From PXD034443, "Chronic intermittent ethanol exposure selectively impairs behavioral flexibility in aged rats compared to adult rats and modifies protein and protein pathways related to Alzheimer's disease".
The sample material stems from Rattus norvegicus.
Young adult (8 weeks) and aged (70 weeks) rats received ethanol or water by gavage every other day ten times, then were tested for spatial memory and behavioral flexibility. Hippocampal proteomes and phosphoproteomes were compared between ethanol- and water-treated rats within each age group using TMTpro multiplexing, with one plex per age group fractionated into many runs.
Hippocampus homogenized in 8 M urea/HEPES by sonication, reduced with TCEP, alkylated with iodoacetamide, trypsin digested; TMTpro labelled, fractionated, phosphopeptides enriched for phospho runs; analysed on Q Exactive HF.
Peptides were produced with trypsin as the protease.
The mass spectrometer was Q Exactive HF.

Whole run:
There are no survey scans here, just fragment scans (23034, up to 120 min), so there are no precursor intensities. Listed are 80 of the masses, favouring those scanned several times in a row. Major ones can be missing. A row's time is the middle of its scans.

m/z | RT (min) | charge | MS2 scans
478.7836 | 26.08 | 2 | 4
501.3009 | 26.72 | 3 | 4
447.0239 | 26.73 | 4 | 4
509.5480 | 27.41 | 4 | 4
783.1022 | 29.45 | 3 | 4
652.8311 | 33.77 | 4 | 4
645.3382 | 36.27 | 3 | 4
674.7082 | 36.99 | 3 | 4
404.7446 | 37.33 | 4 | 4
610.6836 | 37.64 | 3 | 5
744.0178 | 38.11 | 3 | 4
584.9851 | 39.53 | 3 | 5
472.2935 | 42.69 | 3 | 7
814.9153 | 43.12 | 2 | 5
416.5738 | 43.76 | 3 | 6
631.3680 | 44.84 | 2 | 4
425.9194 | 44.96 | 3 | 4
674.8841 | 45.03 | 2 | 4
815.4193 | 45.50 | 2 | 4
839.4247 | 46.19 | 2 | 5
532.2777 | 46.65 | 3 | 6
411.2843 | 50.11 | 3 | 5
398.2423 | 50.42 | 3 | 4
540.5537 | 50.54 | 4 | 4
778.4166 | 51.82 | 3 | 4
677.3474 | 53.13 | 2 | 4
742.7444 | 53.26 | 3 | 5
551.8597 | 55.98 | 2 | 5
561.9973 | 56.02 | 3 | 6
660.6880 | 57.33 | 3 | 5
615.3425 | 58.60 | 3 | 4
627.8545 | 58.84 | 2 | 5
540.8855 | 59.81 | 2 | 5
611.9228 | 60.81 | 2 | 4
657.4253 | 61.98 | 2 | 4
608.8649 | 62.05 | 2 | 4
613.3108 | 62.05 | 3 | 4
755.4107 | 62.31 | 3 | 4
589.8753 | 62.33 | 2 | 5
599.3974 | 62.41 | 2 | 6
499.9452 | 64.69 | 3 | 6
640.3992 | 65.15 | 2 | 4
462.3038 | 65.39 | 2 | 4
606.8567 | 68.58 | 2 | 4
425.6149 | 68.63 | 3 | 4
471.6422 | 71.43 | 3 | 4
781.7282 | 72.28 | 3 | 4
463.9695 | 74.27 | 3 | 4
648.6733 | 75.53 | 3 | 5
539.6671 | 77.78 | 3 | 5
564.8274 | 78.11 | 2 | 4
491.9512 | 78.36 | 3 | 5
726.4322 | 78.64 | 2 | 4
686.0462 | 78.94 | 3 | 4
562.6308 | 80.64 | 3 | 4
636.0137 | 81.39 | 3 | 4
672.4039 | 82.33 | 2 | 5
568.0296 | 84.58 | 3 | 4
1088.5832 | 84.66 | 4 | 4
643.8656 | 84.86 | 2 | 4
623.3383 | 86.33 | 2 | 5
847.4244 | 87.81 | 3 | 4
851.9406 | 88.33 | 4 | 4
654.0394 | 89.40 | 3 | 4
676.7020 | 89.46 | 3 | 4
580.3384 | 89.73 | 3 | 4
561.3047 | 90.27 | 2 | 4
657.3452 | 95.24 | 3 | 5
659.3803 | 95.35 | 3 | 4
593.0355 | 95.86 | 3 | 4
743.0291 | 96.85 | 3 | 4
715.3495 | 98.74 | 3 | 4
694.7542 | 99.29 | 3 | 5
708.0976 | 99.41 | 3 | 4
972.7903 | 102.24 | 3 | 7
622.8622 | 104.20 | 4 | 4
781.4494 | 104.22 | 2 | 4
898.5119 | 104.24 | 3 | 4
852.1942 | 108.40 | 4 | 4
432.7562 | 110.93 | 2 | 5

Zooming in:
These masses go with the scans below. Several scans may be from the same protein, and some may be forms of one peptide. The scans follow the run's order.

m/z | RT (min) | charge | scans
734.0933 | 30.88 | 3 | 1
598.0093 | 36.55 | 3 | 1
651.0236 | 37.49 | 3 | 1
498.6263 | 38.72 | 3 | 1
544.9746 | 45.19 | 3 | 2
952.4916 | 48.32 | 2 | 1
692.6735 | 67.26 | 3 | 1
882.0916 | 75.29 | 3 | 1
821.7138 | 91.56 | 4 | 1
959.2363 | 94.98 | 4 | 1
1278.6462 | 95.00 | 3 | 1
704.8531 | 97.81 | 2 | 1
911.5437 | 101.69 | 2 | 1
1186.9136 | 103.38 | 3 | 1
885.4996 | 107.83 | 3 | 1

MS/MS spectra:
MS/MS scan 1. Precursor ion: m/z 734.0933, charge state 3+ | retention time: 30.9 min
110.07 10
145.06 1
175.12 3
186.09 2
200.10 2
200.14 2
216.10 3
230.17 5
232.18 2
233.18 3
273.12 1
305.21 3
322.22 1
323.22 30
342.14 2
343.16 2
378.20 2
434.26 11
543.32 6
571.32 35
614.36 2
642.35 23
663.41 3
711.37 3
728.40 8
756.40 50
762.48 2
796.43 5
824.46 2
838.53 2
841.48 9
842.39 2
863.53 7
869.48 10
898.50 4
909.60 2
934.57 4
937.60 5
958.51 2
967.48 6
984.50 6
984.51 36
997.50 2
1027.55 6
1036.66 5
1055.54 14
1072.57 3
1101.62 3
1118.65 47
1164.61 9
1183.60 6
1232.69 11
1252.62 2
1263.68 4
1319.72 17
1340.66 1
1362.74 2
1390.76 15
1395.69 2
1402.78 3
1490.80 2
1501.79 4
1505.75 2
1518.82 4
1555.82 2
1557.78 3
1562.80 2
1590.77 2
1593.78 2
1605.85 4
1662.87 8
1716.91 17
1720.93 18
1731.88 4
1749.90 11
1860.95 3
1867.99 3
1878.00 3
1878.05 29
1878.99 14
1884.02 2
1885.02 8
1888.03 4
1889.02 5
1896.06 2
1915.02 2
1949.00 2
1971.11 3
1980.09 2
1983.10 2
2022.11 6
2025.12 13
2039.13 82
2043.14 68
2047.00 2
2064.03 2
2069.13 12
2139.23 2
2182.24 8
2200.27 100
Sequence: not identified

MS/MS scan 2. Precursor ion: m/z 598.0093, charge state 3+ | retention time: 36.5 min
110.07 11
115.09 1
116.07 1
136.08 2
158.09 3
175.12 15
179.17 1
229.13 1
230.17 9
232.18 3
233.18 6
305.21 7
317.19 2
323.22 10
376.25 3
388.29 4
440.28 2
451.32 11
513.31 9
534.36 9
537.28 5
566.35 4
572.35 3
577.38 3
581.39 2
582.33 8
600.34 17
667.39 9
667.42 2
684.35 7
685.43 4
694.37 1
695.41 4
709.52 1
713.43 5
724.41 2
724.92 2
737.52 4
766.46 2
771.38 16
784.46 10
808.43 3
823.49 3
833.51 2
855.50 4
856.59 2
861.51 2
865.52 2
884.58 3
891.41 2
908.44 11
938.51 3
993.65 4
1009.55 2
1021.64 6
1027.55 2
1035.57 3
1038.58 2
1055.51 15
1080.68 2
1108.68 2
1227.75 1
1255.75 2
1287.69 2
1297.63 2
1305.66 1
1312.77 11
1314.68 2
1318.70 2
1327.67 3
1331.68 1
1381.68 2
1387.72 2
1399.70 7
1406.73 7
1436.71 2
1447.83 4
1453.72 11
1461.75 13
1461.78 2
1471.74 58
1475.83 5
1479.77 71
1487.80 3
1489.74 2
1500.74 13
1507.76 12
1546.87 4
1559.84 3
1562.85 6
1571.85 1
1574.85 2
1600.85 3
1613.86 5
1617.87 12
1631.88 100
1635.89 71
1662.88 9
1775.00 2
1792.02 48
Sequence: [TMTpro]-K[TMTpro]FHSFGYAAR
Estimated confidence: 99%
Source protein: Heat shock 70 kDa protein 12A (Hspa12a, A0A8I6A691)
Peak identities:
| m/z | ion |
|---|---|
| 110.07 | imm. H |
| 136.08 | imm. Y |
| 158.09 | y(1)-NH3 |
| 175.12 | y(1) |
| 229.13 | y(2)-NH3 |
| 305.21 | cleaved tag |
| 317.19 | y(3) |
| 537.28 | y(5) |
| 684.35 | y(6) |
| 709.52 | a(1) |
| 737.52 | b(1) |
| 771.38 | y(7) |
| 856.59 | a(2) |
| 884.58 | b(2) |
| 891.41 | y(8)-NH3 |
| 908.44 | y(8) |
| 993.65 | a(3) |
| 1021.64 | b(3) |
| 1055.51 | y(9) |
| 1080.68 | a(4) |
| 1108.68 | b(4) |
| 1227.75 | a(5) |
| 1255.75 | b(5) |
| 1312.77 | b(6) |
| 1447.83 | a(7) |
| 1475.83 | b(7) |
| 1546.87 | b(8) |
| 1792.02 | parent |

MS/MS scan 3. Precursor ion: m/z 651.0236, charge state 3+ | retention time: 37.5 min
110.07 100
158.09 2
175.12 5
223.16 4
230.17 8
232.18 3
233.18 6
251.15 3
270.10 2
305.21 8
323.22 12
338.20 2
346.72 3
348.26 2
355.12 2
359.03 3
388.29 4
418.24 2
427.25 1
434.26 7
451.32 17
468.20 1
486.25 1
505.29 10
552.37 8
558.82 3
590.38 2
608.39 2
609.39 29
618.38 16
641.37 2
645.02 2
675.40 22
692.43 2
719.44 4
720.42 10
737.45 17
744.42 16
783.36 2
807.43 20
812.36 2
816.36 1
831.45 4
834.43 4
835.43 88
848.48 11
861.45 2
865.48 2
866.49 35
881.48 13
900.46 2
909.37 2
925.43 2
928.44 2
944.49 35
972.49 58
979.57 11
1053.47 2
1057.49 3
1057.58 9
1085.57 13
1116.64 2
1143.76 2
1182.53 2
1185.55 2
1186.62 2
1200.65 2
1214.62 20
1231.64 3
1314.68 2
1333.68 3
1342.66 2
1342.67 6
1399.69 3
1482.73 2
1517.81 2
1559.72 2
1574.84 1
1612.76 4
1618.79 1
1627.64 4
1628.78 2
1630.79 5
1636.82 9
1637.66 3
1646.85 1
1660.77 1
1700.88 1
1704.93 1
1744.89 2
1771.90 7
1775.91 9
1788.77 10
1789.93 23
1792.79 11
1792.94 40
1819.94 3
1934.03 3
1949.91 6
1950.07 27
Sequence: [TMTpro]-EALGC[Carbamidomethyl]HIEQGTK[TMTpro]
Estimated confidence: 99%
Source protein: Elongation factor 1-gamma (Tut1, A0A8I6ADU1)
Peak identities:
| m/z | ion |
|---|---|
| 110.07 | imm. H |
| 223.16 | internal HI-CO |
| 251.15 | internal HI |
| 305.21 | cleaved tag |
| 355.12 | internal GC[Carbamidomethyl]H |
| 434.26 | b(1) |
| 451.32 | y(1) |
| 468.20 | internal LGC[Carbamidomethyl]H |
| 505.29 | b(2) |
| 552.37 | y(2) |
| 558.82 | y(7)++ |
| 590.38 | a(3) |
| 609.39 | y(3) |
| 618.38 | b(3) |
| 645.02 | parent-H2O+++ |
| 675.40 | b(4) |
| 719.44 | y(4)-H2O |
| 720.42 | y(4)-NH3 |
| 737.45 | y(4) |
| 807.43 | a(5) |
| 835.43 | b(5) |
| 848.48 | y(5)-H2O |
| 866.49 | y(5) |
| 944.49 | a(6) |
| 972.49 | b(6) |
| 979.57 | y(6) |
| 1057.58 | a(7) |
| 1085.57 | b(7) |
| 1116.64 | y(7) |
| 1186.62 | a(8) |
| 1214.62 | b(8) |
| 1314.68 | a(9) |
| 1333.68 | y(9) |
| 1342.67 | b(9) |
| 1399.69 | b(10) |
| 1482.73 | b(11)-H2O |
| 1517.81 | y(11) |

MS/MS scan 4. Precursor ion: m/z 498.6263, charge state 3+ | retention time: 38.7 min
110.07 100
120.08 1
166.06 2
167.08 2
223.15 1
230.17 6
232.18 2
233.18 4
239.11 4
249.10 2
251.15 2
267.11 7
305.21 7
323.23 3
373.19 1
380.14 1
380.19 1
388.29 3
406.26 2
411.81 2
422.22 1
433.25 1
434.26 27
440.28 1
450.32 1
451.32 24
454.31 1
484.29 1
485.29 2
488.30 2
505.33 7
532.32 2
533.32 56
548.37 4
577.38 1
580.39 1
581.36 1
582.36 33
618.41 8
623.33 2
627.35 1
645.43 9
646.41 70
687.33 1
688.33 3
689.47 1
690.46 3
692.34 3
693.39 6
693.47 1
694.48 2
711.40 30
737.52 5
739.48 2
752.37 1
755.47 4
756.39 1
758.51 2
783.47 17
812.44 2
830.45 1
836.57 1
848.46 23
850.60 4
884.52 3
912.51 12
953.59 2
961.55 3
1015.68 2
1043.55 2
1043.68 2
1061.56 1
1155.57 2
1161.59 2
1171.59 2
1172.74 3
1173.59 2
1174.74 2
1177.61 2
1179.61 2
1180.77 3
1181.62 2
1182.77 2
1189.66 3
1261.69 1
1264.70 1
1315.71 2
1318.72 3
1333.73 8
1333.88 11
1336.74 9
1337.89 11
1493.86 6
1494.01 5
Sequence: [TMTpro]-EVIHEMK[TMTpro]
Estimated confidence: 99%
Source protein: EMAP like 6 (Eml6, A0ABK0LRF1)
Peak identities:
| m/z | ion |
|---|---|
| 110.07 | imm. H |
| 223.15 | internal IH-CO |
| 239.11 | internal HE-CO |
| 249.10 | internal HE-H2O |
| 251.15 | internal IH |
| 267.11 | internal HE |
| 305.21 | cleaved tag |
| 380.19 | internal IHE |
| 406.26 | a(1) |
| 434.26 | b(1) |
| 451.32 | y(1) |
| 505.33 | a(2) |
| 533.32 | b(2) |
| 582.36 | y(2) |
| 618.41 | a(3) |
| 646.41 | b(3) |
| 693.39 | y(3)-H2O |
| 711.40 | y(3) |
| 755.47 | a(4) |
| 783.47 | b(4) |
| 830.45 | y(4)-H2O |
| 848.46 | y(4) |
| 884.52 | a(5) |
| 912.51 | b(5) |
| 961.55 | y(5) |
| 1043.55 | b(6) |
| 1493.86 | parent |

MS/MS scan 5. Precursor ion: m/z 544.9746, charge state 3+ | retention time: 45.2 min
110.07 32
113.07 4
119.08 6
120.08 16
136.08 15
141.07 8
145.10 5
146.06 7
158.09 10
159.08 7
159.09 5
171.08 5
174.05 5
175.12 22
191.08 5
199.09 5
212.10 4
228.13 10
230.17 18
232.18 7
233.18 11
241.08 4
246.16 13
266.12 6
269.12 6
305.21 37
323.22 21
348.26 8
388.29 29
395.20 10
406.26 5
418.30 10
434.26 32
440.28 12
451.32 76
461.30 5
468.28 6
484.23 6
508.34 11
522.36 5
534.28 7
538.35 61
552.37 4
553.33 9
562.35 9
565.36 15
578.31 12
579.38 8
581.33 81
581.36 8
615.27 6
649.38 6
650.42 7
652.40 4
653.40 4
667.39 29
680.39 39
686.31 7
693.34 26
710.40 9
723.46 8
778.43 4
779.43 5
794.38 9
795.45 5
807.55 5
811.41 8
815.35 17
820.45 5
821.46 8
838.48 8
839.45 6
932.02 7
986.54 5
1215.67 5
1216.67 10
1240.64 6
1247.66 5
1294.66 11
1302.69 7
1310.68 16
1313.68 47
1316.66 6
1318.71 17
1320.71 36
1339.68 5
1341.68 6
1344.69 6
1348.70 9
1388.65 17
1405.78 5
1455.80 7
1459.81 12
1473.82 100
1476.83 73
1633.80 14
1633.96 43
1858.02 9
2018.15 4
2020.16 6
Sequence: [TMTpro]-EFVGTQESK[TMTpro]
Estimated confidence: 99%
Source protein: EMAP like 6 (Eml6, A0ABK0LRF1)
Peak identities:
| m/z | ion |
|---|---|
| 120.08 | imm. F |
| 305.21 | cleaved tag |
| 406.26 | a(1) |
| 434.26 | b(1) |
| 451.32 | y(1) |
| 538.35 | y(2) |
| 553.33 | a(2) |
| 581.33 | b(2) |
| 649.38 | y(3)-H2O |
| 652.40 | a(3) |
| 667.39 | y(3) |
| 680.39 | b(3) |
| 778.43 | y(4)-NH3 |
| 795.45 | y(4) |
| 820.45 | b(5)-H2O |
Further peaks fit a co-eluting peptide: [TMTpro]-GTDDTWAQK[TMTpro] (3+, m/z 543.96): b(3) 578.31, y(2) 579.38, y(3) 650.42, b(4) 693.34, b(5) 794.38

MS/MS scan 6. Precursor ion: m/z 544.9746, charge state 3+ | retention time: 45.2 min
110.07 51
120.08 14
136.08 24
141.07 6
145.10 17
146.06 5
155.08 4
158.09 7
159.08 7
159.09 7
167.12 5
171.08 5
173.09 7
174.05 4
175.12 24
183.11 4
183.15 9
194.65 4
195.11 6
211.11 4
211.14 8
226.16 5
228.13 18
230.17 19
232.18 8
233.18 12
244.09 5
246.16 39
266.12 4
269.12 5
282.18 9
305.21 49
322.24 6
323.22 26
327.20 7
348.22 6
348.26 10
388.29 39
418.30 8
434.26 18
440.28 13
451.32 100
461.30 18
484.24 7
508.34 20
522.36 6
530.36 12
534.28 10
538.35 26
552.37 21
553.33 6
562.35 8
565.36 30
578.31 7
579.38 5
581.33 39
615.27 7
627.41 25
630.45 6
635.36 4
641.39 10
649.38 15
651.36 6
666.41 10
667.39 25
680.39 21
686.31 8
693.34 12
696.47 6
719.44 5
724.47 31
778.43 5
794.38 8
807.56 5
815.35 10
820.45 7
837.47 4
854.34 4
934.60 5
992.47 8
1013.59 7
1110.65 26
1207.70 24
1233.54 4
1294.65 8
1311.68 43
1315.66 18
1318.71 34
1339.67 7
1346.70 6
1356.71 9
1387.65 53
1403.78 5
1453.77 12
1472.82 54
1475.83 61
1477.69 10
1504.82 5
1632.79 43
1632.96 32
Same precursor as scan 5 and at about the same time. Recurring here: scan 5's b(1), b(2), b(3), y(1), y(2) and y(3).
Sequence: [TMTpro]-EFVGTQESK[TMTpro]
Estimated confidence: 95%
Source protein: EMAP like 6 (Eml6, A0ABK0LRF1)
Peak identities:
| m/z | ion |
|---|---|
| 120.08 | imm. F |
| 226.16 | y(1)++ |
| 305.21 | cleaved tag |
| 434.26 | b(1) |
| 451.32 | y(1) |
| 538.35 | y(2) |
| 553.33 | a(2) |
| 581.33 | b(2) |
| 649.38 | y(3)-H2O |
| 667.39 | y(3) |
| 680.39 | b(3) |
| 778.43 | y(4)-NH3 |
| 820.45 | b(5)-H2O |

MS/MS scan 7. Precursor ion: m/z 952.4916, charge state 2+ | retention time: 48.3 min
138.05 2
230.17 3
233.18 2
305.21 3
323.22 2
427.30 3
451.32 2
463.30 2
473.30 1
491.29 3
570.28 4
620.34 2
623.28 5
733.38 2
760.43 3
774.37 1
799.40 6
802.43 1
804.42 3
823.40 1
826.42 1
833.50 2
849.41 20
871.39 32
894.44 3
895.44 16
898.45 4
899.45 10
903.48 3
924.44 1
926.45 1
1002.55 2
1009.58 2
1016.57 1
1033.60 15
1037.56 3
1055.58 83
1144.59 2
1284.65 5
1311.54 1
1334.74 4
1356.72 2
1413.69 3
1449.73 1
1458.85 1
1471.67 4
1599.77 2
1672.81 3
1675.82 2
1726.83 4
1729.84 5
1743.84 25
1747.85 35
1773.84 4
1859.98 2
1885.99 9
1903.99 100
Sequence: [TMTpro]-WEGGDPGVSNQK[TMTpro] + a sodium ion in place of a proton (+21.982 Da) (site open)
Estimated confidence: 40%
Source protein: Heat shock 70 kDa protein 12A (Hspa12a, A0A8I6A691), if the peptide is right
Peak identities:
| m/z | ion |
|---|---|
| 305.21 | cleaved tag |
| 451.32 | y(1) |
| 463.30 | a(1) |
| 491.29 | b(1) |
| 620.34 | b(2) |
| 871.39 | b(5) |
| 1016.57 | y(7)-NH3 |
| 1033.60 | y(7) |
| 1284.65 | y(10) |
| 1413.69 | y(11) |
| 1903.99 | parent |

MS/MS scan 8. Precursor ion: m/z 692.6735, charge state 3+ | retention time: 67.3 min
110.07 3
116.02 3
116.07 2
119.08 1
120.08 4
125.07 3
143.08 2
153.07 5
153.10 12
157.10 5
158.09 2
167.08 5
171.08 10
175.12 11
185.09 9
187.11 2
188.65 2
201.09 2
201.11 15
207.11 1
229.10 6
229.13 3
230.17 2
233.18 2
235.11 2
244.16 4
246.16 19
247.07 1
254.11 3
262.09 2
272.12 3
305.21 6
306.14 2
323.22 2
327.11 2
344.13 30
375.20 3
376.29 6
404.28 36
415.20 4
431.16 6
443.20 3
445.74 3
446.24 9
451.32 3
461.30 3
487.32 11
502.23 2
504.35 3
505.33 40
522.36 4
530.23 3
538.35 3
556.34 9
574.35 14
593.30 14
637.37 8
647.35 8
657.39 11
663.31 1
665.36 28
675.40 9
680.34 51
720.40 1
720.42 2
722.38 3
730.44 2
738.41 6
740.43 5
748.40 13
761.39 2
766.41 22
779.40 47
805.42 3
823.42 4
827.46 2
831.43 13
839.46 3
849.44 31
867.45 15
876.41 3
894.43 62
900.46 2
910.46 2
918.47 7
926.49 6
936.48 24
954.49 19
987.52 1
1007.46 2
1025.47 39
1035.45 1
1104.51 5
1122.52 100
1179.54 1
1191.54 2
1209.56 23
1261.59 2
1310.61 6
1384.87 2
Sequence: [TMTpro]-VTC[Carbamidomethyl]TTSPMDVSFAEAR
Estimated confidence: 99%
Source protein: Tubulin-specific chaperone D (rCG_35584, A6HLP7)
Peak identities:
| m/z | ion |
|---|---|
| 120.08 | imm. F |
| 157.10 | internal SP-CO |
| 158.09 | y(1)-NH3 |
| 167.08 | internal SP-H2O |
| 175.12 | y(1) |
| 185.09 | internal SP |
| 187.11 | internal VS |
| 201.09 | internal AE |
| 201.11 | internal PM-CO |
| 207.11 | internal SF-CO |
| 229.10 | internal PM |
| 229.13 | y(2)-NH3 |
| 235.11 | internal SF |
| 246.16 | y(2) |
| 247.07 | internal MD |
| 254.11 | internal AEA-H2O |
| 262.09 | internal TC[Carbamidomethyl] |
| 272.12 | internal AEA |
| 305.21 | cleaved tag |
| 306.14 | internal SFA |
| 344.13 | internal PMD |
| 375.20 | y(3) |
| 376.29 | a(1) |
| 404.28 | b(1) |
| 431.16 | internal SPMD |
| 443.20 | internal PMDV |
| 446.24 | y(4) |
| 487.32 | b(2)-H2O |
| 505.33 | b(2) |
| 530.23 | internal PMDVS |
| 593.30 | y(5) |
| 637.37 | a(3) |
| 647.35 | b(3)-H2O |
| 663.31 | y(6)-NH3 |
| 665.36 | b(3) |
| 680.34 | y(6) |
| 738.41 | a(4) |
| 748.40 | b(4)-H2O |
| 761.39 | y(7)-H2O |
| 766.41 | b(4) |
| 779.40 | y(7) |
| 839.46 | a(5) |
| 849.44 | b(5)-H2O |
| 867.45 | b(5) |
| 876.41 | y(8)-H2O |
| 894.43 | y(8) |
| 926.49 | a(6) |
| 936.48 | b(6)-H2O |
| 954.49 | b(6) |
| 1007.46 | y(9)-H2O |
| 1025.47 | y(9) |
| 1104.51 | y(10)-H2O |
| 1122.52 | y(10) |
| 1191.54 | y(11)-H2O |
| 1209.56 | y(11) |
| 1310.61 | y(12) |

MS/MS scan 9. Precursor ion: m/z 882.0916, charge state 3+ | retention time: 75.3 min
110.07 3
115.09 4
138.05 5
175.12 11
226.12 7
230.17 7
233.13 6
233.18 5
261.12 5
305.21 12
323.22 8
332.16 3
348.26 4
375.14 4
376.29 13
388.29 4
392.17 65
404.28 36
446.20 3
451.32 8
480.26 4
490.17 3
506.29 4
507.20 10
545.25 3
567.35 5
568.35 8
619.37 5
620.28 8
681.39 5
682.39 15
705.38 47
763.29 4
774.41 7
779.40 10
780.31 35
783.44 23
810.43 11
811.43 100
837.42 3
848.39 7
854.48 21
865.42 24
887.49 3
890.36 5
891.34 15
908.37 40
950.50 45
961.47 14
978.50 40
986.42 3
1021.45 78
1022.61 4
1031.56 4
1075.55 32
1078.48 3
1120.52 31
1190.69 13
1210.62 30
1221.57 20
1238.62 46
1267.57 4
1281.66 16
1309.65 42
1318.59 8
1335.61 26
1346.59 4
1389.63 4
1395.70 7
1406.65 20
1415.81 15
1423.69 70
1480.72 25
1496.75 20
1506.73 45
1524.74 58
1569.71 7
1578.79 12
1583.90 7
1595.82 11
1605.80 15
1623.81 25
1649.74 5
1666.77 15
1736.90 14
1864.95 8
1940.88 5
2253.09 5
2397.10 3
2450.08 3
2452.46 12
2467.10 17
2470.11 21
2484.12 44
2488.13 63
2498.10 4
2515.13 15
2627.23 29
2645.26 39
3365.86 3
Sequence: [TMTpro]-REDC[Carbamidomethyl]LPYANTVLQC[Carbamidomethyl]LDGC[Carbamidomethyl]R
Estimated confidence: 99%
Source protein: Tubulin-specific chaperone D (rCG_35584, A6HLP7)
Peak identities:
| m/z | ion |
|---|---|
| 175.12 | y(1) |
| 233.13 | internal PY-CO |
| 261.12 | internal PY |
| 305.21 | cleaved tag |
| 332.16 | internal PYA |
| 375.14 | y(3)-NH3 |
| 392.17 | y(3) |
| 446.20 | internal PYAN |
| 490.17 | y(4)-NH3 |
| 507.20 | y(4) |
| 620.28 | y(5) |
| 705.38 | b(3) |
| 763.29 | y(6)-NH3 |
| 780.31 | y(6) |
| 837.42 | a(4) |
| 848.39 | b(4)-NH3 |
| 865.42 | b(4) |
| 890.36 | y(7)-H2O |
| 891.34 | y(7)-NH3 |
| 908.37 | y(7) |
| 950.50 | a(5) |
| 961.47 | b(5)-NH3 |
| 978.50 | b(5) |
| 1021.45 | y(8) |
| 1075.55 | b(6) |
| 1120.52 | y(9) |
| 1210.62 | a(7) |
| 1221.57 | y(10) |
| 1238.62 | b(7) |
| 1281.66 | a(8) |
| 1309.65 | b(8) |
| 1318.59 | y(11)-NH3 |
| 1335.61 | y(11) |
| 1389.63 | y(12)-NH3 |
| 1395.70 | a(9) |
| 1406.65 | y(12) |
| 1423.69 | b(9) |
| 1496.75 | a(10) |
| 1506.73 | b(10)-H2O |
| 1524.74 | b(10) |
| 1569.71 | y(13) |
| 1595.82 | a(11) |
| 1605.80 | b(11)-H2O |
| 1623.81 | b(11) |
| 1649.74 | y(14)-NH3 |
| 1666.77 | y(14) |
| 1736.90 | b(12) |
| 1864.95 | b(13) |
| 2253.09 | b(16) |

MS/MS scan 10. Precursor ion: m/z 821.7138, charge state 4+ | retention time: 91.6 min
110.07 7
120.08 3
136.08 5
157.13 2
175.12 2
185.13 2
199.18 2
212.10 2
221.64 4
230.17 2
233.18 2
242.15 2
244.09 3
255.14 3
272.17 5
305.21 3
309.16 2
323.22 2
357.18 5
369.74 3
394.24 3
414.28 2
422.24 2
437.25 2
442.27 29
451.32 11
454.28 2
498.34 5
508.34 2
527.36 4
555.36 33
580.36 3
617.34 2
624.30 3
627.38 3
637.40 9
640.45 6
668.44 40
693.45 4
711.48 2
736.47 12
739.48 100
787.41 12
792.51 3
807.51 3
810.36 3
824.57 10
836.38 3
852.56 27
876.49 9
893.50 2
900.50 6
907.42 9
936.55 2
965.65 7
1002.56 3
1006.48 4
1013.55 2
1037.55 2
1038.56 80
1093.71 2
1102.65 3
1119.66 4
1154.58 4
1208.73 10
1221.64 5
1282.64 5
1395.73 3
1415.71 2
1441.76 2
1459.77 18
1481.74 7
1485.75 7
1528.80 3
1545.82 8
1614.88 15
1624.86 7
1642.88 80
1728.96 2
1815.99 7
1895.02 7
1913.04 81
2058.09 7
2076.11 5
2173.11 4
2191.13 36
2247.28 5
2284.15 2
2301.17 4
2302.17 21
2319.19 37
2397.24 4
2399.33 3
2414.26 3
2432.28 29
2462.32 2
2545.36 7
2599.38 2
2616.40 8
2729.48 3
Sequence: [TMTpro]-HILAILQDYPSLRPPIDHLC[Carbamidomethyl]ELLPR
Estimated confidence: 99%
Source protein: NADPH--cytochrome P450 reductase (Por, P00388)
Peak identities:
| m/z | ion |
|---|---|
| 110.07 | imm. H |
| 136.08 | imm. Y |
| 157.13 | internal LA-CO |
| 175.12 | y(1) |
| 185.13 | internal LA |
| 221.64 | b(1)++ |
| 242.15 | internal LQ |
| 244.09 | internal QD |
| 255.14 | y(2)-NH3 |
| 272.17 | y(2) |
| 305.21 | cleaved tag |
| 357.18 | internal LQD |
| 414.28 | a(1) |
| 442.27 | b(1) |
| 454.28 | internal PSLR |
| 498.34 | y(4) |
| 527.36 | a(2) |
| 555.36 | b(2) |
| 627.38 | y(5) |
| 640.45 | a(3) |
| 668.44 | b(3) |
| 711.48 | a(4) |
| 739.48 | b(4) |
| 787.41 | y(6) |
| 824.57 | a(5) |
| 852.56 | b(5) |
| 900.50 | y(7) |
| 965.65 | b(6) |
| 1037.55 | y(8) |
| 1038.56 | y(17)++ |
| 1093.71 | b(7) |
| 1208.73 | b(8) |
| 1441.76 | y(12)-H2O |
| 1459.77 | y(12) |
| 1728.96 | y(14) |
| 1815.99 | y(15) |
| 1895.02 | y(16)-H2O |
| 1913.04 | y(16) |
| 2058.09 | y(17)-H2O |
| 2076.11 | y(17) |
| 2173.11 | y(18)-H2O |
| 2191.13 | y(18) |
| 2247.28 | b(17) |
| 2301.17 | y(19)-H2O |
| 2302.17 | y(19)-NH3 |
| 2319.19 | y(19) |
| 2414.26 | y(20)-H2O |
| 2432.28 | y(20) |
| 2545.36 | y(21) |
| 2599.38 | y(22)-NH3 |
| 2616.40 | y(22) |
| 2729.48 | y(23) |

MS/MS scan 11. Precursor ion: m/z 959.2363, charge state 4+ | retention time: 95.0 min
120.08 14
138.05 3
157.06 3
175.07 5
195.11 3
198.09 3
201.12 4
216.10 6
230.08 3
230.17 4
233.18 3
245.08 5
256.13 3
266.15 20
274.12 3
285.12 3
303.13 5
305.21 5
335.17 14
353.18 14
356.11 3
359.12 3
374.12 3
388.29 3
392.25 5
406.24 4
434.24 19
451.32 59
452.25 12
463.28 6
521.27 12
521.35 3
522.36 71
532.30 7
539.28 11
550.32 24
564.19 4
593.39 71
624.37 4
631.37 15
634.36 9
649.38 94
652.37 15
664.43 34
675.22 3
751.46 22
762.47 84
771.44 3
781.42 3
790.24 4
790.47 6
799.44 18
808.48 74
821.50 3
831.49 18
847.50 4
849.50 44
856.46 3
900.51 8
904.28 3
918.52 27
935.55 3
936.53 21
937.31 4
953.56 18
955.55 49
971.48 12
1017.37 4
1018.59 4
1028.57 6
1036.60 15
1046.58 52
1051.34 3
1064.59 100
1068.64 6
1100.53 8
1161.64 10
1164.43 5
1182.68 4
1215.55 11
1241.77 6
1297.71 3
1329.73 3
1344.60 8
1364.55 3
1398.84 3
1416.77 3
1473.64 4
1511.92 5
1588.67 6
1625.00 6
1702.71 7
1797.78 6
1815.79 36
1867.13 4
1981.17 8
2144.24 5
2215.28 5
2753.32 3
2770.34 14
Sequence: [TMTpro]-SASVLSSQPPASVSLFGDEDEEDNLFGSAAAK[TMTpro]
Estimated confidence: 99%
Source protein: WASH complex subunit 2 (Washc2, Q80X08)
Peak identities:
| m/z | ion |
|---|---|
| 120.08 | imm. F |
| 157.06 | internal SS-H2O |
| 175.07 | internal SS |
| 195.11 | internal PP |
| 198.09 | internal SQ-H2O |
| 201.12 | internal LS |
| 216.10 | internal SQ |
| 230.08 | internal DN |
| 245.08 | internal DE |
| 256.13 | internal PAS |
| 266.15 | internal PPA |
| 285.12 | internal SSQ-H2O |
| 303.13 | internal SSQ |
| 305.21 | cleaved tag |
| 353.18 | internal PPAS |
| 356.11 | internal EDE-H2O |
| 359.12 | internal EDN |
| 374.12 | internal EDE |
| 392.25 | b(1) |
| 451.32 | y(1) |
| 452.25 | internal PPASV |
| 463.28 | b(2) |
| 522.36 | y(2) |
| 532.30 | b(3)-H2O |
| 539.28 | internal PPASVS |
| 550.32 | b(3) |
| 593.39 | y(3) |
| 631.37 | b(4)-H2O |
| 649.38 | b(4) |
| 664.43 | y(4) |
| 751.46 | y(5) |
| 762.47 | b(5) |
| 790.47 | y(6)-H2O |
| 808.48 | y(6) |
| 821.50 | a(6) |
| 831.49 | b(6)-H2O |
| 849.50 | b(6) |
| 918.52 | b(7)-H2O |
| 936.53 | b(7) |
| 955.55 | y(7) |
| 1036.60 | a(8) |
| 1046.58 | b(8)-H2O |
| 1064.59 | b(8) |
| 1068.64 | y(8) |
| 1161.64 | b(9) |
| 1182.68 | y(9) |
| 1297.71 | y(10) |
| 1329.73 | b(11) |
| 1416.77 | b(12) |
| 2753.32 | y(24)-NH3 |
| 2770.34 | y(24) |

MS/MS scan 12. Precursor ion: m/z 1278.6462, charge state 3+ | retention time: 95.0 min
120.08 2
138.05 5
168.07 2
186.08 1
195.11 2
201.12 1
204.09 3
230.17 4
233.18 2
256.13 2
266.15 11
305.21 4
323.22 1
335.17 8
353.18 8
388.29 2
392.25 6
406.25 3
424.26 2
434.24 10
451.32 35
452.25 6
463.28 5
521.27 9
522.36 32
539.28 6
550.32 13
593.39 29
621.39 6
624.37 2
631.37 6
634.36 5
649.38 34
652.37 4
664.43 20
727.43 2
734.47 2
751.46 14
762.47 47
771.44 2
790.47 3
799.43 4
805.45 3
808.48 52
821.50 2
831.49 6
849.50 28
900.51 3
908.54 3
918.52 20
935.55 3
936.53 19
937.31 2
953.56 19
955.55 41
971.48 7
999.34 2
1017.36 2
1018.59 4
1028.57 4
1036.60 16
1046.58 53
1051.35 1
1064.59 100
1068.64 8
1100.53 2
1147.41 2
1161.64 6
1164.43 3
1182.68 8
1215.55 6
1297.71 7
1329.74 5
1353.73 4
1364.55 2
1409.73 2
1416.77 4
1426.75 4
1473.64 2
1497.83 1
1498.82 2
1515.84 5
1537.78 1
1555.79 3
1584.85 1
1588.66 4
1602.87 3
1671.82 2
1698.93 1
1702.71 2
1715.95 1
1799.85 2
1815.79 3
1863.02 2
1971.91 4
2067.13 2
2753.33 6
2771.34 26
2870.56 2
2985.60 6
Same neutral mass as scan 11, in a different charge state and at about the same time. Shared peaks include scan 11's y(3), y(4), y(5), y(6), y(7), y(8), y(9) and y(10).
Sequence: [TMTpro]-SASVLSSQPPASVSLFGDEDEEDNLFGSAAAK[TMTpro]
Estimated confidence: 99%
Source protein: WASH complex subunit 2 (Washc2, Q80X08)
Peak identities:
| m/z | ion |
|---|---|
| 120.08 | imm. F |
| 195.11 | internal PP |
| 201.12 | internal LS |
| 256.13 | internal PAS |
| 266.15 | internal PPA |
| 305.21 | cleaved tag |
| 353.18 | internal PPAS |
| 392.25 | b(1) |
| 451.32 | y(1) |
| 452.25 | internal PPASV |
| 463.28 | b(2) |
| 522.36 | y(2) |
| 539.28 | internal PPASVS |
| 550.32 | b(3) |
| 593.39 | y(3) |
| 621.39 | a(4) |
| 631.37 | b(4)-H2O |
| 649.38 | b(4) |
| 664.43 | y(4) |
| 734.47 | a(5) |
| 751.46 | y(5) |
| 762.47 | b(5) |
| 790.47 | y(6)-H2O |
| 808.48 | y(6) |
| 821.50 | a(6) |
| 831.49 | b(6)-H2O |
| 849.50 | b(6) |
| 908.54 | a(7) |
| 918.52 | b(7)-H2O |
| 936.53 | b(7) |
| 955.55 | y(7) |
| 1036.60 | a(8) |
| 1046.58 | b(8)-H2O |
| 1064.59 | b(8) |
| 1068.64 | y(8) |
| 1161.64 | b(9) |
| 1182.68 | y(9) |
| 1297.71 | y(10) |
| 1329.74 | b(11) |
| 1409.73 | y(11)-NH3 |
| 1416.77 | b(12) |
| 1426.75 | y(11) |
| 1497.83 | b(13)-H2O |
| 1498.82 | b(13)-NH3 |
| 1515.84 | b(13) |
| 1537.78 | y(12)-H2O |
| 1555.79 | y(12) |
| 1584.85 | b(14)-H2O |
| 1602.87 | b(14) |
| 1698.93 | b(15)-NH3 |
| 1715.95 | b(15) |
| 1799.85 | y(14) |
| 1863.02 | b(16) |
| 1971.91 | y(16) |
| 2753.33 | y(24)-NH3 |

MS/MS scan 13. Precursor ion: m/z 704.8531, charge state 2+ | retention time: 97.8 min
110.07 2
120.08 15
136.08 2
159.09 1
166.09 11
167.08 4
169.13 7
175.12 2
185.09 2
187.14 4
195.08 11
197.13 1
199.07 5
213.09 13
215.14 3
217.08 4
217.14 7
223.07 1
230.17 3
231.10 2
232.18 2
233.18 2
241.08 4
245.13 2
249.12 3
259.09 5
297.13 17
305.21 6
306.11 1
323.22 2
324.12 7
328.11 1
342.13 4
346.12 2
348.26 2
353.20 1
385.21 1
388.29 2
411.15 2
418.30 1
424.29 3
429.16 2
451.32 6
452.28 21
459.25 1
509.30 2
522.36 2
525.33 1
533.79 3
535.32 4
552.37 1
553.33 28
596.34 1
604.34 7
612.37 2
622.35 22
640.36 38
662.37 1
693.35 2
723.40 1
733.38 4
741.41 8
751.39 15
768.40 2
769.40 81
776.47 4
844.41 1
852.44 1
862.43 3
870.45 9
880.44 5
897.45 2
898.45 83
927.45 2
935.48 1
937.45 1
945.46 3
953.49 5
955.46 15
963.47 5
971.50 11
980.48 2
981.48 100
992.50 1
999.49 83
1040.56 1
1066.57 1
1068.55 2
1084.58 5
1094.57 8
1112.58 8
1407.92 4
Sequence: [TMTpro]-FTSEETLMF
Estimated confidence: 99%
Source protein: CYFIP related Rac1 interactor A (Cyria, A6HAQ2)
Peak identities:
| m/z | ion |
|---|---|
| 120.08 | imm. F |
| 166.09 | y(1) |
| 187.14 | internal TL-CO |
| 197.13 | internal TL-H2O |
| 199.07 | internal SE-H2O |
| 213.09 | internal ET-H2O |
| 215.14 | internal TL |
| 217.08 | internal SE |
| 217.14 | internal LM-CO |
| 231.10 | internal ET |
| 241.08 | internal EE-H2O |
| 245.13 | internal LM |
| 259.09 | internal EE |
| 297.13 | y(2) |
| 305.21 | cleaved tag |
| 328.11 | internal SEE-H2O |
| 346.12 | internal SEE |
| 424.29 | a(1) |
| 452.28 | b(1) |
| 525.33 | a(2) |
| 535.32 | b(2)-H2O |
| 553.33 | b(2) |
| 612.37 | a(3) |
| 622.35 | b(3)-H2O |
| 640.36 | b(3) |
| 741.41 | a(4) |
| 751.39 | b(4)-H2O |
| 769.40 | b(4) |
| 870.45 | a(5) |
| 880.44 | b(5)-H2O |
| 898.45 | b(5) |
| 971.50 | a(6) |
| 981.48 | b(6)-H2O |
| 999.49 | b(6) |
| 1084.58 | a(7) |
| 1094.57 | b(7)-H2O |
| 1112.58 | b(7) |

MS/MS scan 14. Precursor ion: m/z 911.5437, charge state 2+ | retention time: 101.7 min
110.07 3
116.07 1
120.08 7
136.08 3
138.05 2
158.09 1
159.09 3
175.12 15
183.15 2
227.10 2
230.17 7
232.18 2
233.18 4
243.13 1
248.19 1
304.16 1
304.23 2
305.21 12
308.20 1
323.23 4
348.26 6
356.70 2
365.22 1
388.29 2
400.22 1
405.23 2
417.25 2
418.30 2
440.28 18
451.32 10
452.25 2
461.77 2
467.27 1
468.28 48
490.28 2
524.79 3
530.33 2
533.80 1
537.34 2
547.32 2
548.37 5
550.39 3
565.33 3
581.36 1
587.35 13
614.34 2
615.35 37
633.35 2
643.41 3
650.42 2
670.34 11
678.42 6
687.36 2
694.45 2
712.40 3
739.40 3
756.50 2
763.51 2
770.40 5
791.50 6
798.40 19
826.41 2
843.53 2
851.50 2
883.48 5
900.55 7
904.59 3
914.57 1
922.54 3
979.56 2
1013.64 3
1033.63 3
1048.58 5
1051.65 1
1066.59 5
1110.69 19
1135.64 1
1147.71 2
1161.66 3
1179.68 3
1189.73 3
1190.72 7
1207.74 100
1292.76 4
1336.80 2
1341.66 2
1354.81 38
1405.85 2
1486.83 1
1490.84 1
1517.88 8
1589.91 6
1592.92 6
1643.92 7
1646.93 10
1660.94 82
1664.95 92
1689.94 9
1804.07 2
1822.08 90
Sequence: [TMTpro]-YFPPLGSILILER
Estimated confidence: 99%
Source protein: Polynucleotide 5'-hydroxyl-kinase NOL9 (Nol9, A0A8I5YBW7)
Peak identities:
| m/z | ion |
|---|---|
| 120.08 | imm. F |
| 136.08 | imm. Y |
| 158.09 | y(1)-NH3 |
| 175.12 | y(1) |
| 243.13 | internal LE |
| 304.16 | y(2) |
| 305.21 | cleaved tag |
| 308.20 | internal PPL |
| 365.22 | internal PPLG |
| 400.22 | y(3)-NH3 |
| 417.25 | y(3) |
| 440.28 | a(1) |
| 452.25 | internal PPLGS |
| 468.28 | b(1) |
| 530.33 | y(4) |
| 565.33 | internal PPLGSI |
| 581.36 | internal PLGSIL |
| 587.35 | a(2) |
| 615.35 | b(2) |
| 643.41 | y(5) |
| 712.40 | b(3) |
| 756.50 | y(6) |
| 843.53 | y(7) |
| 900.55 | y(8) |
| 922.54 | b(5) |
| 979.56 | b(6) |
| 1013.64 | y(9) |
| 1048.58 | b(7)-H2O |
| 1066.59 | b(7) |
| 1110.69 | y(10) |
| 1161.66 | b(8)-H2O |
| 1179.68 | b(8) |
| 1189.73 | y(11)-H2O |
| 1190.72 | y(11)-NH3 |
| 1207.74 | y(11) |
| 1292.76 | b(9) |
| 1336.80 | y(12)-H2O |
| 1354.81 | y(12) |
| 1405.85 | b(10) |
| 1822.08 | parent |

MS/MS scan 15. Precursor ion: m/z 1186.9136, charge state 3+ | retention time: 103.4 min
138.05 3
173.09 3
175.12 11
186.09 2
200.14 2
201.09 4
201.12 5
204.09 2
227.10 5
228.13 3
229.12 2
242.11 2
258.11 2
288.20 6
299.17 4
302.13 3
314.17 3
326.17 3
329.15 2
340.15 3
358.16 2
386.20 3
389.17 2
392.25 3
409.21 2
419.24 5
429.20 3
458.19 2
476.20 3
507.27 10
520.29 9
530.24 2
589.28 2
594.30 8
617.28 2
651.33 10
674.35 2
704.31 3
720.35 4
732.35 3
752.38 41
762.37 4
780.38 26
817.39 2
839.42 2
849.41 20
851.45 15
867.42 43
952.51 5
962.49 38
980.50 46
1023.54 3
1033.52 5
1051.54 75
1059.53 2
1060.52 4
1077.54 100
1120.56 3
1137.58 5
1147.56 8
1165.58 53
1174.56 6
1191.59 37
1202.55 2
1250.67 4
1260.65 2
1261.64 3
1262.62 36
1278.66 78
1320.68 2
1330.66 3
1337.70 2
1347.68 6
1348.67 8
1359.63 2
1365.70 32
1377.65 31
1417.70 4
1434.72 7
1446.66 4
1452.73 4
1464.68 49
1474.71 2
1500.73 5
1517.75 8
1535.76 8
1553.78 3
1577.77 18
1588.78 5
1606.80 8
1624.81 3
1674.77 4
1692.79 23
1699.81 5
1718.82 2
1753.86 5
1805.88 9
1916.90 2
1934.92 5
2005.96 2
Sequence: [TMTpro]-SDSWSLANLSSTAELDLSDANPEVTMTMLR
Estimated confidence: 99%
Source protein: Ankyrin repeat and FYVE domain containing 1 (Ankfy1, A0A8I5Y6Q8)
Peak identities:
| m/z | ion |
|---|---|
| 173.09 | internal TA |
| 175.12 | y(1) |
| 186.09 | internal AN |
| 200.14 | internal NL-CO |
| 201.09 | internal AE |
| 201.12 | internal SL |
| 227.10 | internal PE |
| 228.13 | internal NL |
| 229.12 | internal LD |
| 288.20 | y(2) |
| 299.17 | internal LAN |
| 302.13 | internal TAE |
| 326.17 | y(5)++ |
| 358.16 | internal ELD |
| 386.20 | internal SLAN |
| 389.17 | internal STAE |
| 392.25 | b(1) |
| 419.24 | y(3) |
| 429.20 | internal AELD |
| 507.27 | b(2) |
| 520.29 | y(4) |
| 594.30 | b(3) |
| 651.33 | y(5) |
| 752.38 | y(6) |
| 762.37 | b(4)-H2O |
| 780.38 | b(4) |
| 839.42 | a(5) |
| 849.41 | b(5)-H2O |
| 851.45 | y(7) |
| 867.42 | b(5) |
| 952.51 | a(6) |
| 962.49 | b(6)-H2O |
| 980.50 | b(6) |
| 1023.54 | a(7) |
| 1033.52 | b(7)-H2O |
| 1051.54 | b(7) |
| 1059.53 | y(9)-H2O |
| 1060.52 | y(9)-NH3 |
| 1077.54 | y(9) |
| 1137.58 | a(8) |
| 1147.56 | b(8)-H2O |
| 1165.58 | b(8) |
| 1174.56 | y(10)-NH3 |
| 1191.59 | y(10) |
| 1250.67 | a(9) |
| 1260.65 | b(9)-H2O |
| 1261.64 | b(9)-NH3 |
| 1262.62 | y(11) |
| 1278.66 | b(9) |
| 1337.70 | a(10) |
| 1347.68 | b(10)-H2O |
| 1348.67 | b(10)-NH3 |
| 1359.63 | y(12)-H2O |
| 1365.70 | b(10) |
| 1377.65 | y(12) |
| 1434.72 | b(11)-H2O |
| 1446.66 | y(13)-H2O |
| 1452.73 | b(11) |
| 1464.68 | y(13) |
| 1474.71 | y(27)-NH3++ |
| 1535.76 | b(12)-H2O |
| 1553.78 | b(12) |
| 1577.77 | y(14) |
| 1606.80 | b(13)-H2O |
| 1624.81 | b(13) |
| 1674.77 | y(15)-H2O |
| 1692.79 | y(15) |
| 1753.86 | b(14) |
| 1805.88 | y(16) |
| 1916.90 | y(17)-H2O |
| 1934.92 | y(17) |
| 2005.96 | y(18) |

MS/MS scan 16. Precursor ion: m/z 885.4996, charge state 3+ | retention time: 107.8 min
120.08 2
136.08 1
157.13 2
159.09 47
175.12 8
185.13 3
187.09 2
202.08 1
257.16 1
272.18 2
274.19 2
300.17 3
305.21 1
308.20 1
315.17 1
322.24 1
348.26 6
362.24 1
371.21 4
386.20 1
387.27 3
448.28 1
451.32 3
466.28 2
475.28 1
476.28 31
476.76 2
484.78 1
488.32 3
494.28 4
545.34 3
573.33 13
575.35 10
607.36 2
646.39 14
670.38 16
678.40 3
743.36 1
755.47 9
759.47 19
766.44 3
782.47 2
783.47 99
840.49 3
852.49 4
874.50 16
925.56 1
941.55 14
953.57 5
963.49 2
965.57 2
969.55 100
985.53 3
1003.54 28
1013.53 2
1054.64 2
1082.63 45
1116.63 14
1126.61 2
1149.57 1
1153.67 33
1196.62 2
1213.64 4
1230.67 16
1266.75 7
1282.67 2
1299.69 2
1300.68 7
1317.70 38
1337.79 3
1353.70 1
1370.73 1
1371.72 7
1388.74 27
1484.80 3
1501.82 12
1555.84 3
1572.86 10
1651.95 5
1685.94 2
Sequence: [TMTpro]-GNPPLWLALASNLEDIASTLVR
Estimated confidence: 99%
Source protein: Ankyrin repeat and FYVE domain containing 1 (Ankfy1, A0A8I5Y6Q8)
Peak identities:
| m/z | ion |
|---|---|
| 157.13 | internal LA-CO |
| 159.09 | imm. W |
| 175.12 | y(1) |
| 185.13 | internal LA |
| 202.08 | internal SN |
| 257.16 | y(2)-NH3 |
| 272.18 | internal LW-CO |
| 274.19 | y(2) |
| 300.17 | internal LW |
| 305.21 | cleaved tag |
| 308.20 | internal PPL |
| 315.17 | internal SNL |
| 362.24 | b(1) |
| 371.21 | internal WLA |
| 386.20 | internal LASN |
| 387.27 | y(3) |
| 448.28 | a(2) |
| 476.28 | b(2) |
| 488.32 | y(4) |
| 494.28 | internal PPLW |
| 545.34 | a(3) |
| 573.33 | b(3) |
| 575.35 | y(5) |
| 607.36 | internal PPLWL |
| 646.39 | y(6) |
| 670.38 | b(4) |
| 678.40 | internal PPLWLA |
| 755.47 | a(5) |
| 759.47 | y(7) |
| 766.44 | b(5)-NH3 |
| 783.47 | b(5) |
| 874.50 | y(8) |
| 941.55 | a(6) |
| 969.55 | b(6) |
| 985.53 | y(9)-H2O |
| 1003.54 | y(9) |
| 1054.64 | a(7) |
| 1082.63 | b(7) |
| 1116.63 | y(10) |
| 1153.67 | b(8) |
| 1213.64 | y(11)-NH3 |
| 1230.67 | y(11) |
| 1266.75 | b(9) |
| 1299.69 | y(12)-H2O |
| 1300.68 | y(12)-NH3 |
| 1317.70 | y(12) |
| 1337.79 | b(10) |
| 1370.73 | y(13)-H2O |
| 1371.72 | y(13)-NH3 |
| 1388.74 | y(13) |
| 1484.80 | y(14)-NH3 |
| 1501.82 | y(14) |
| 1555.84 | y(15)-NH3 |
| 1572.86 | y(15) |
| 1651.95 | b(13) |
| 1685.94 | y(16) |

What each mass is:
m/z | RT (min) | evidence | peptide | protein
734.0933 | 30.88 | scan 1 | unknown | -
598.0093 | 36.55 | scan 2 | [TMTpro]-K[TMTpro]FHSFGYAAR | Hspa12a
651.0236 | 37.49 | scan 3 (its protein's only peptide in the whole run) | [TMTpro]-EALGC[Carbamidomethyl]HIEQGTK[TMTpro] | Tut1 (rests on one peptide)
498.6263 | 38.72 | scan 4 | [TMTpro]-EVIHEMK[TMTpro] | Eml6
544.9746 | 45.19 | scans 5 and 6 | [TMTpro]-EFVGTQESK[TMTpro] | Eml6
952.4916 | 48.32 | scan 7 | [TMTpro]-WEGGDPGVSNQK[TMTpro] plus a sodium ion in place of a proton (+21.982 Da), site not determined (only a guess) | Hspa12a, if the peptide is right
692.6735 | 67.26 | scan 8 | [TMTpro]-VTC[Carbamidomethyl]TTSPMDVSFAEAR | Tubulin-specific chaperone D (A6HLP7)
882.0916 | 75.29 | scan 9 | [TMTpro]-REDC[Carbamidomethyl]LPYANTVLQC[Carbamidomethyl]LDGC[Carbamidomethyl]R | Tubulin-specific chaperone D (A6HLP7)
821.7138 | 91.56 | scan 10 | [TMTpro]-HILAILQDYPSLRPPIDHLC[Carbamidomethyl]ELLPR | Por
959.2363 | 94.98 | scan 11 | [TMTpro]-SASVLSSQPPASVSLFGDEDEEDNLFGSAAAK[TMTpro] | Washc2
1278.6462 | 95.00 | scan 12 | [TMTpro]-SASVLSSQPPASVSLFGDEDEEDNLFGSAAAK[TMTpro] | Washc2
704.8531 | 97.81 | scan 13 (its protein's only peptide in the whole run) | [TMTpro]-FTSEETLMF | Cyria (rests on one peptide)
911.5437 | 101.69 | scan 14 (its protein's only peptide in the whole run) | [TMTpro]-YFPPLGSILILER | Nol9 (rests on one peptide)
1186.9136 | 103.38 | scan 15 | [TMTpro]-SDSWSLANLSSTAELDLSDANPEVTMTMLR | Ankfy1
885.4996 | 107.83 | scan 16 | [TMTpro]-GNPPLWLALASNLEDIASTLVR | Ankfy1

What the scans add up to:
- Scans 4, 5 and 6: 2 peptides of EMAP like 6 (Eml6, A0ABK0LRF1). These scans cover residues 409-415 and 1269-1277 of its 1966 residues.
- Scans 8 and 9: 2 peptides of Tubulin-specific chaperone D (rCG_35584, A6HLP7). These scans cover residues 266-284 and 778-793 of its 1172 residues.
- Scans 15 and 16: 2 peptides of Ankyrin repeat and FYVE domain containing 1 (Ankfy1, A0A8I5Y6Q8). These scans cover residues 100-129 and 698-719 of its 1179 residues.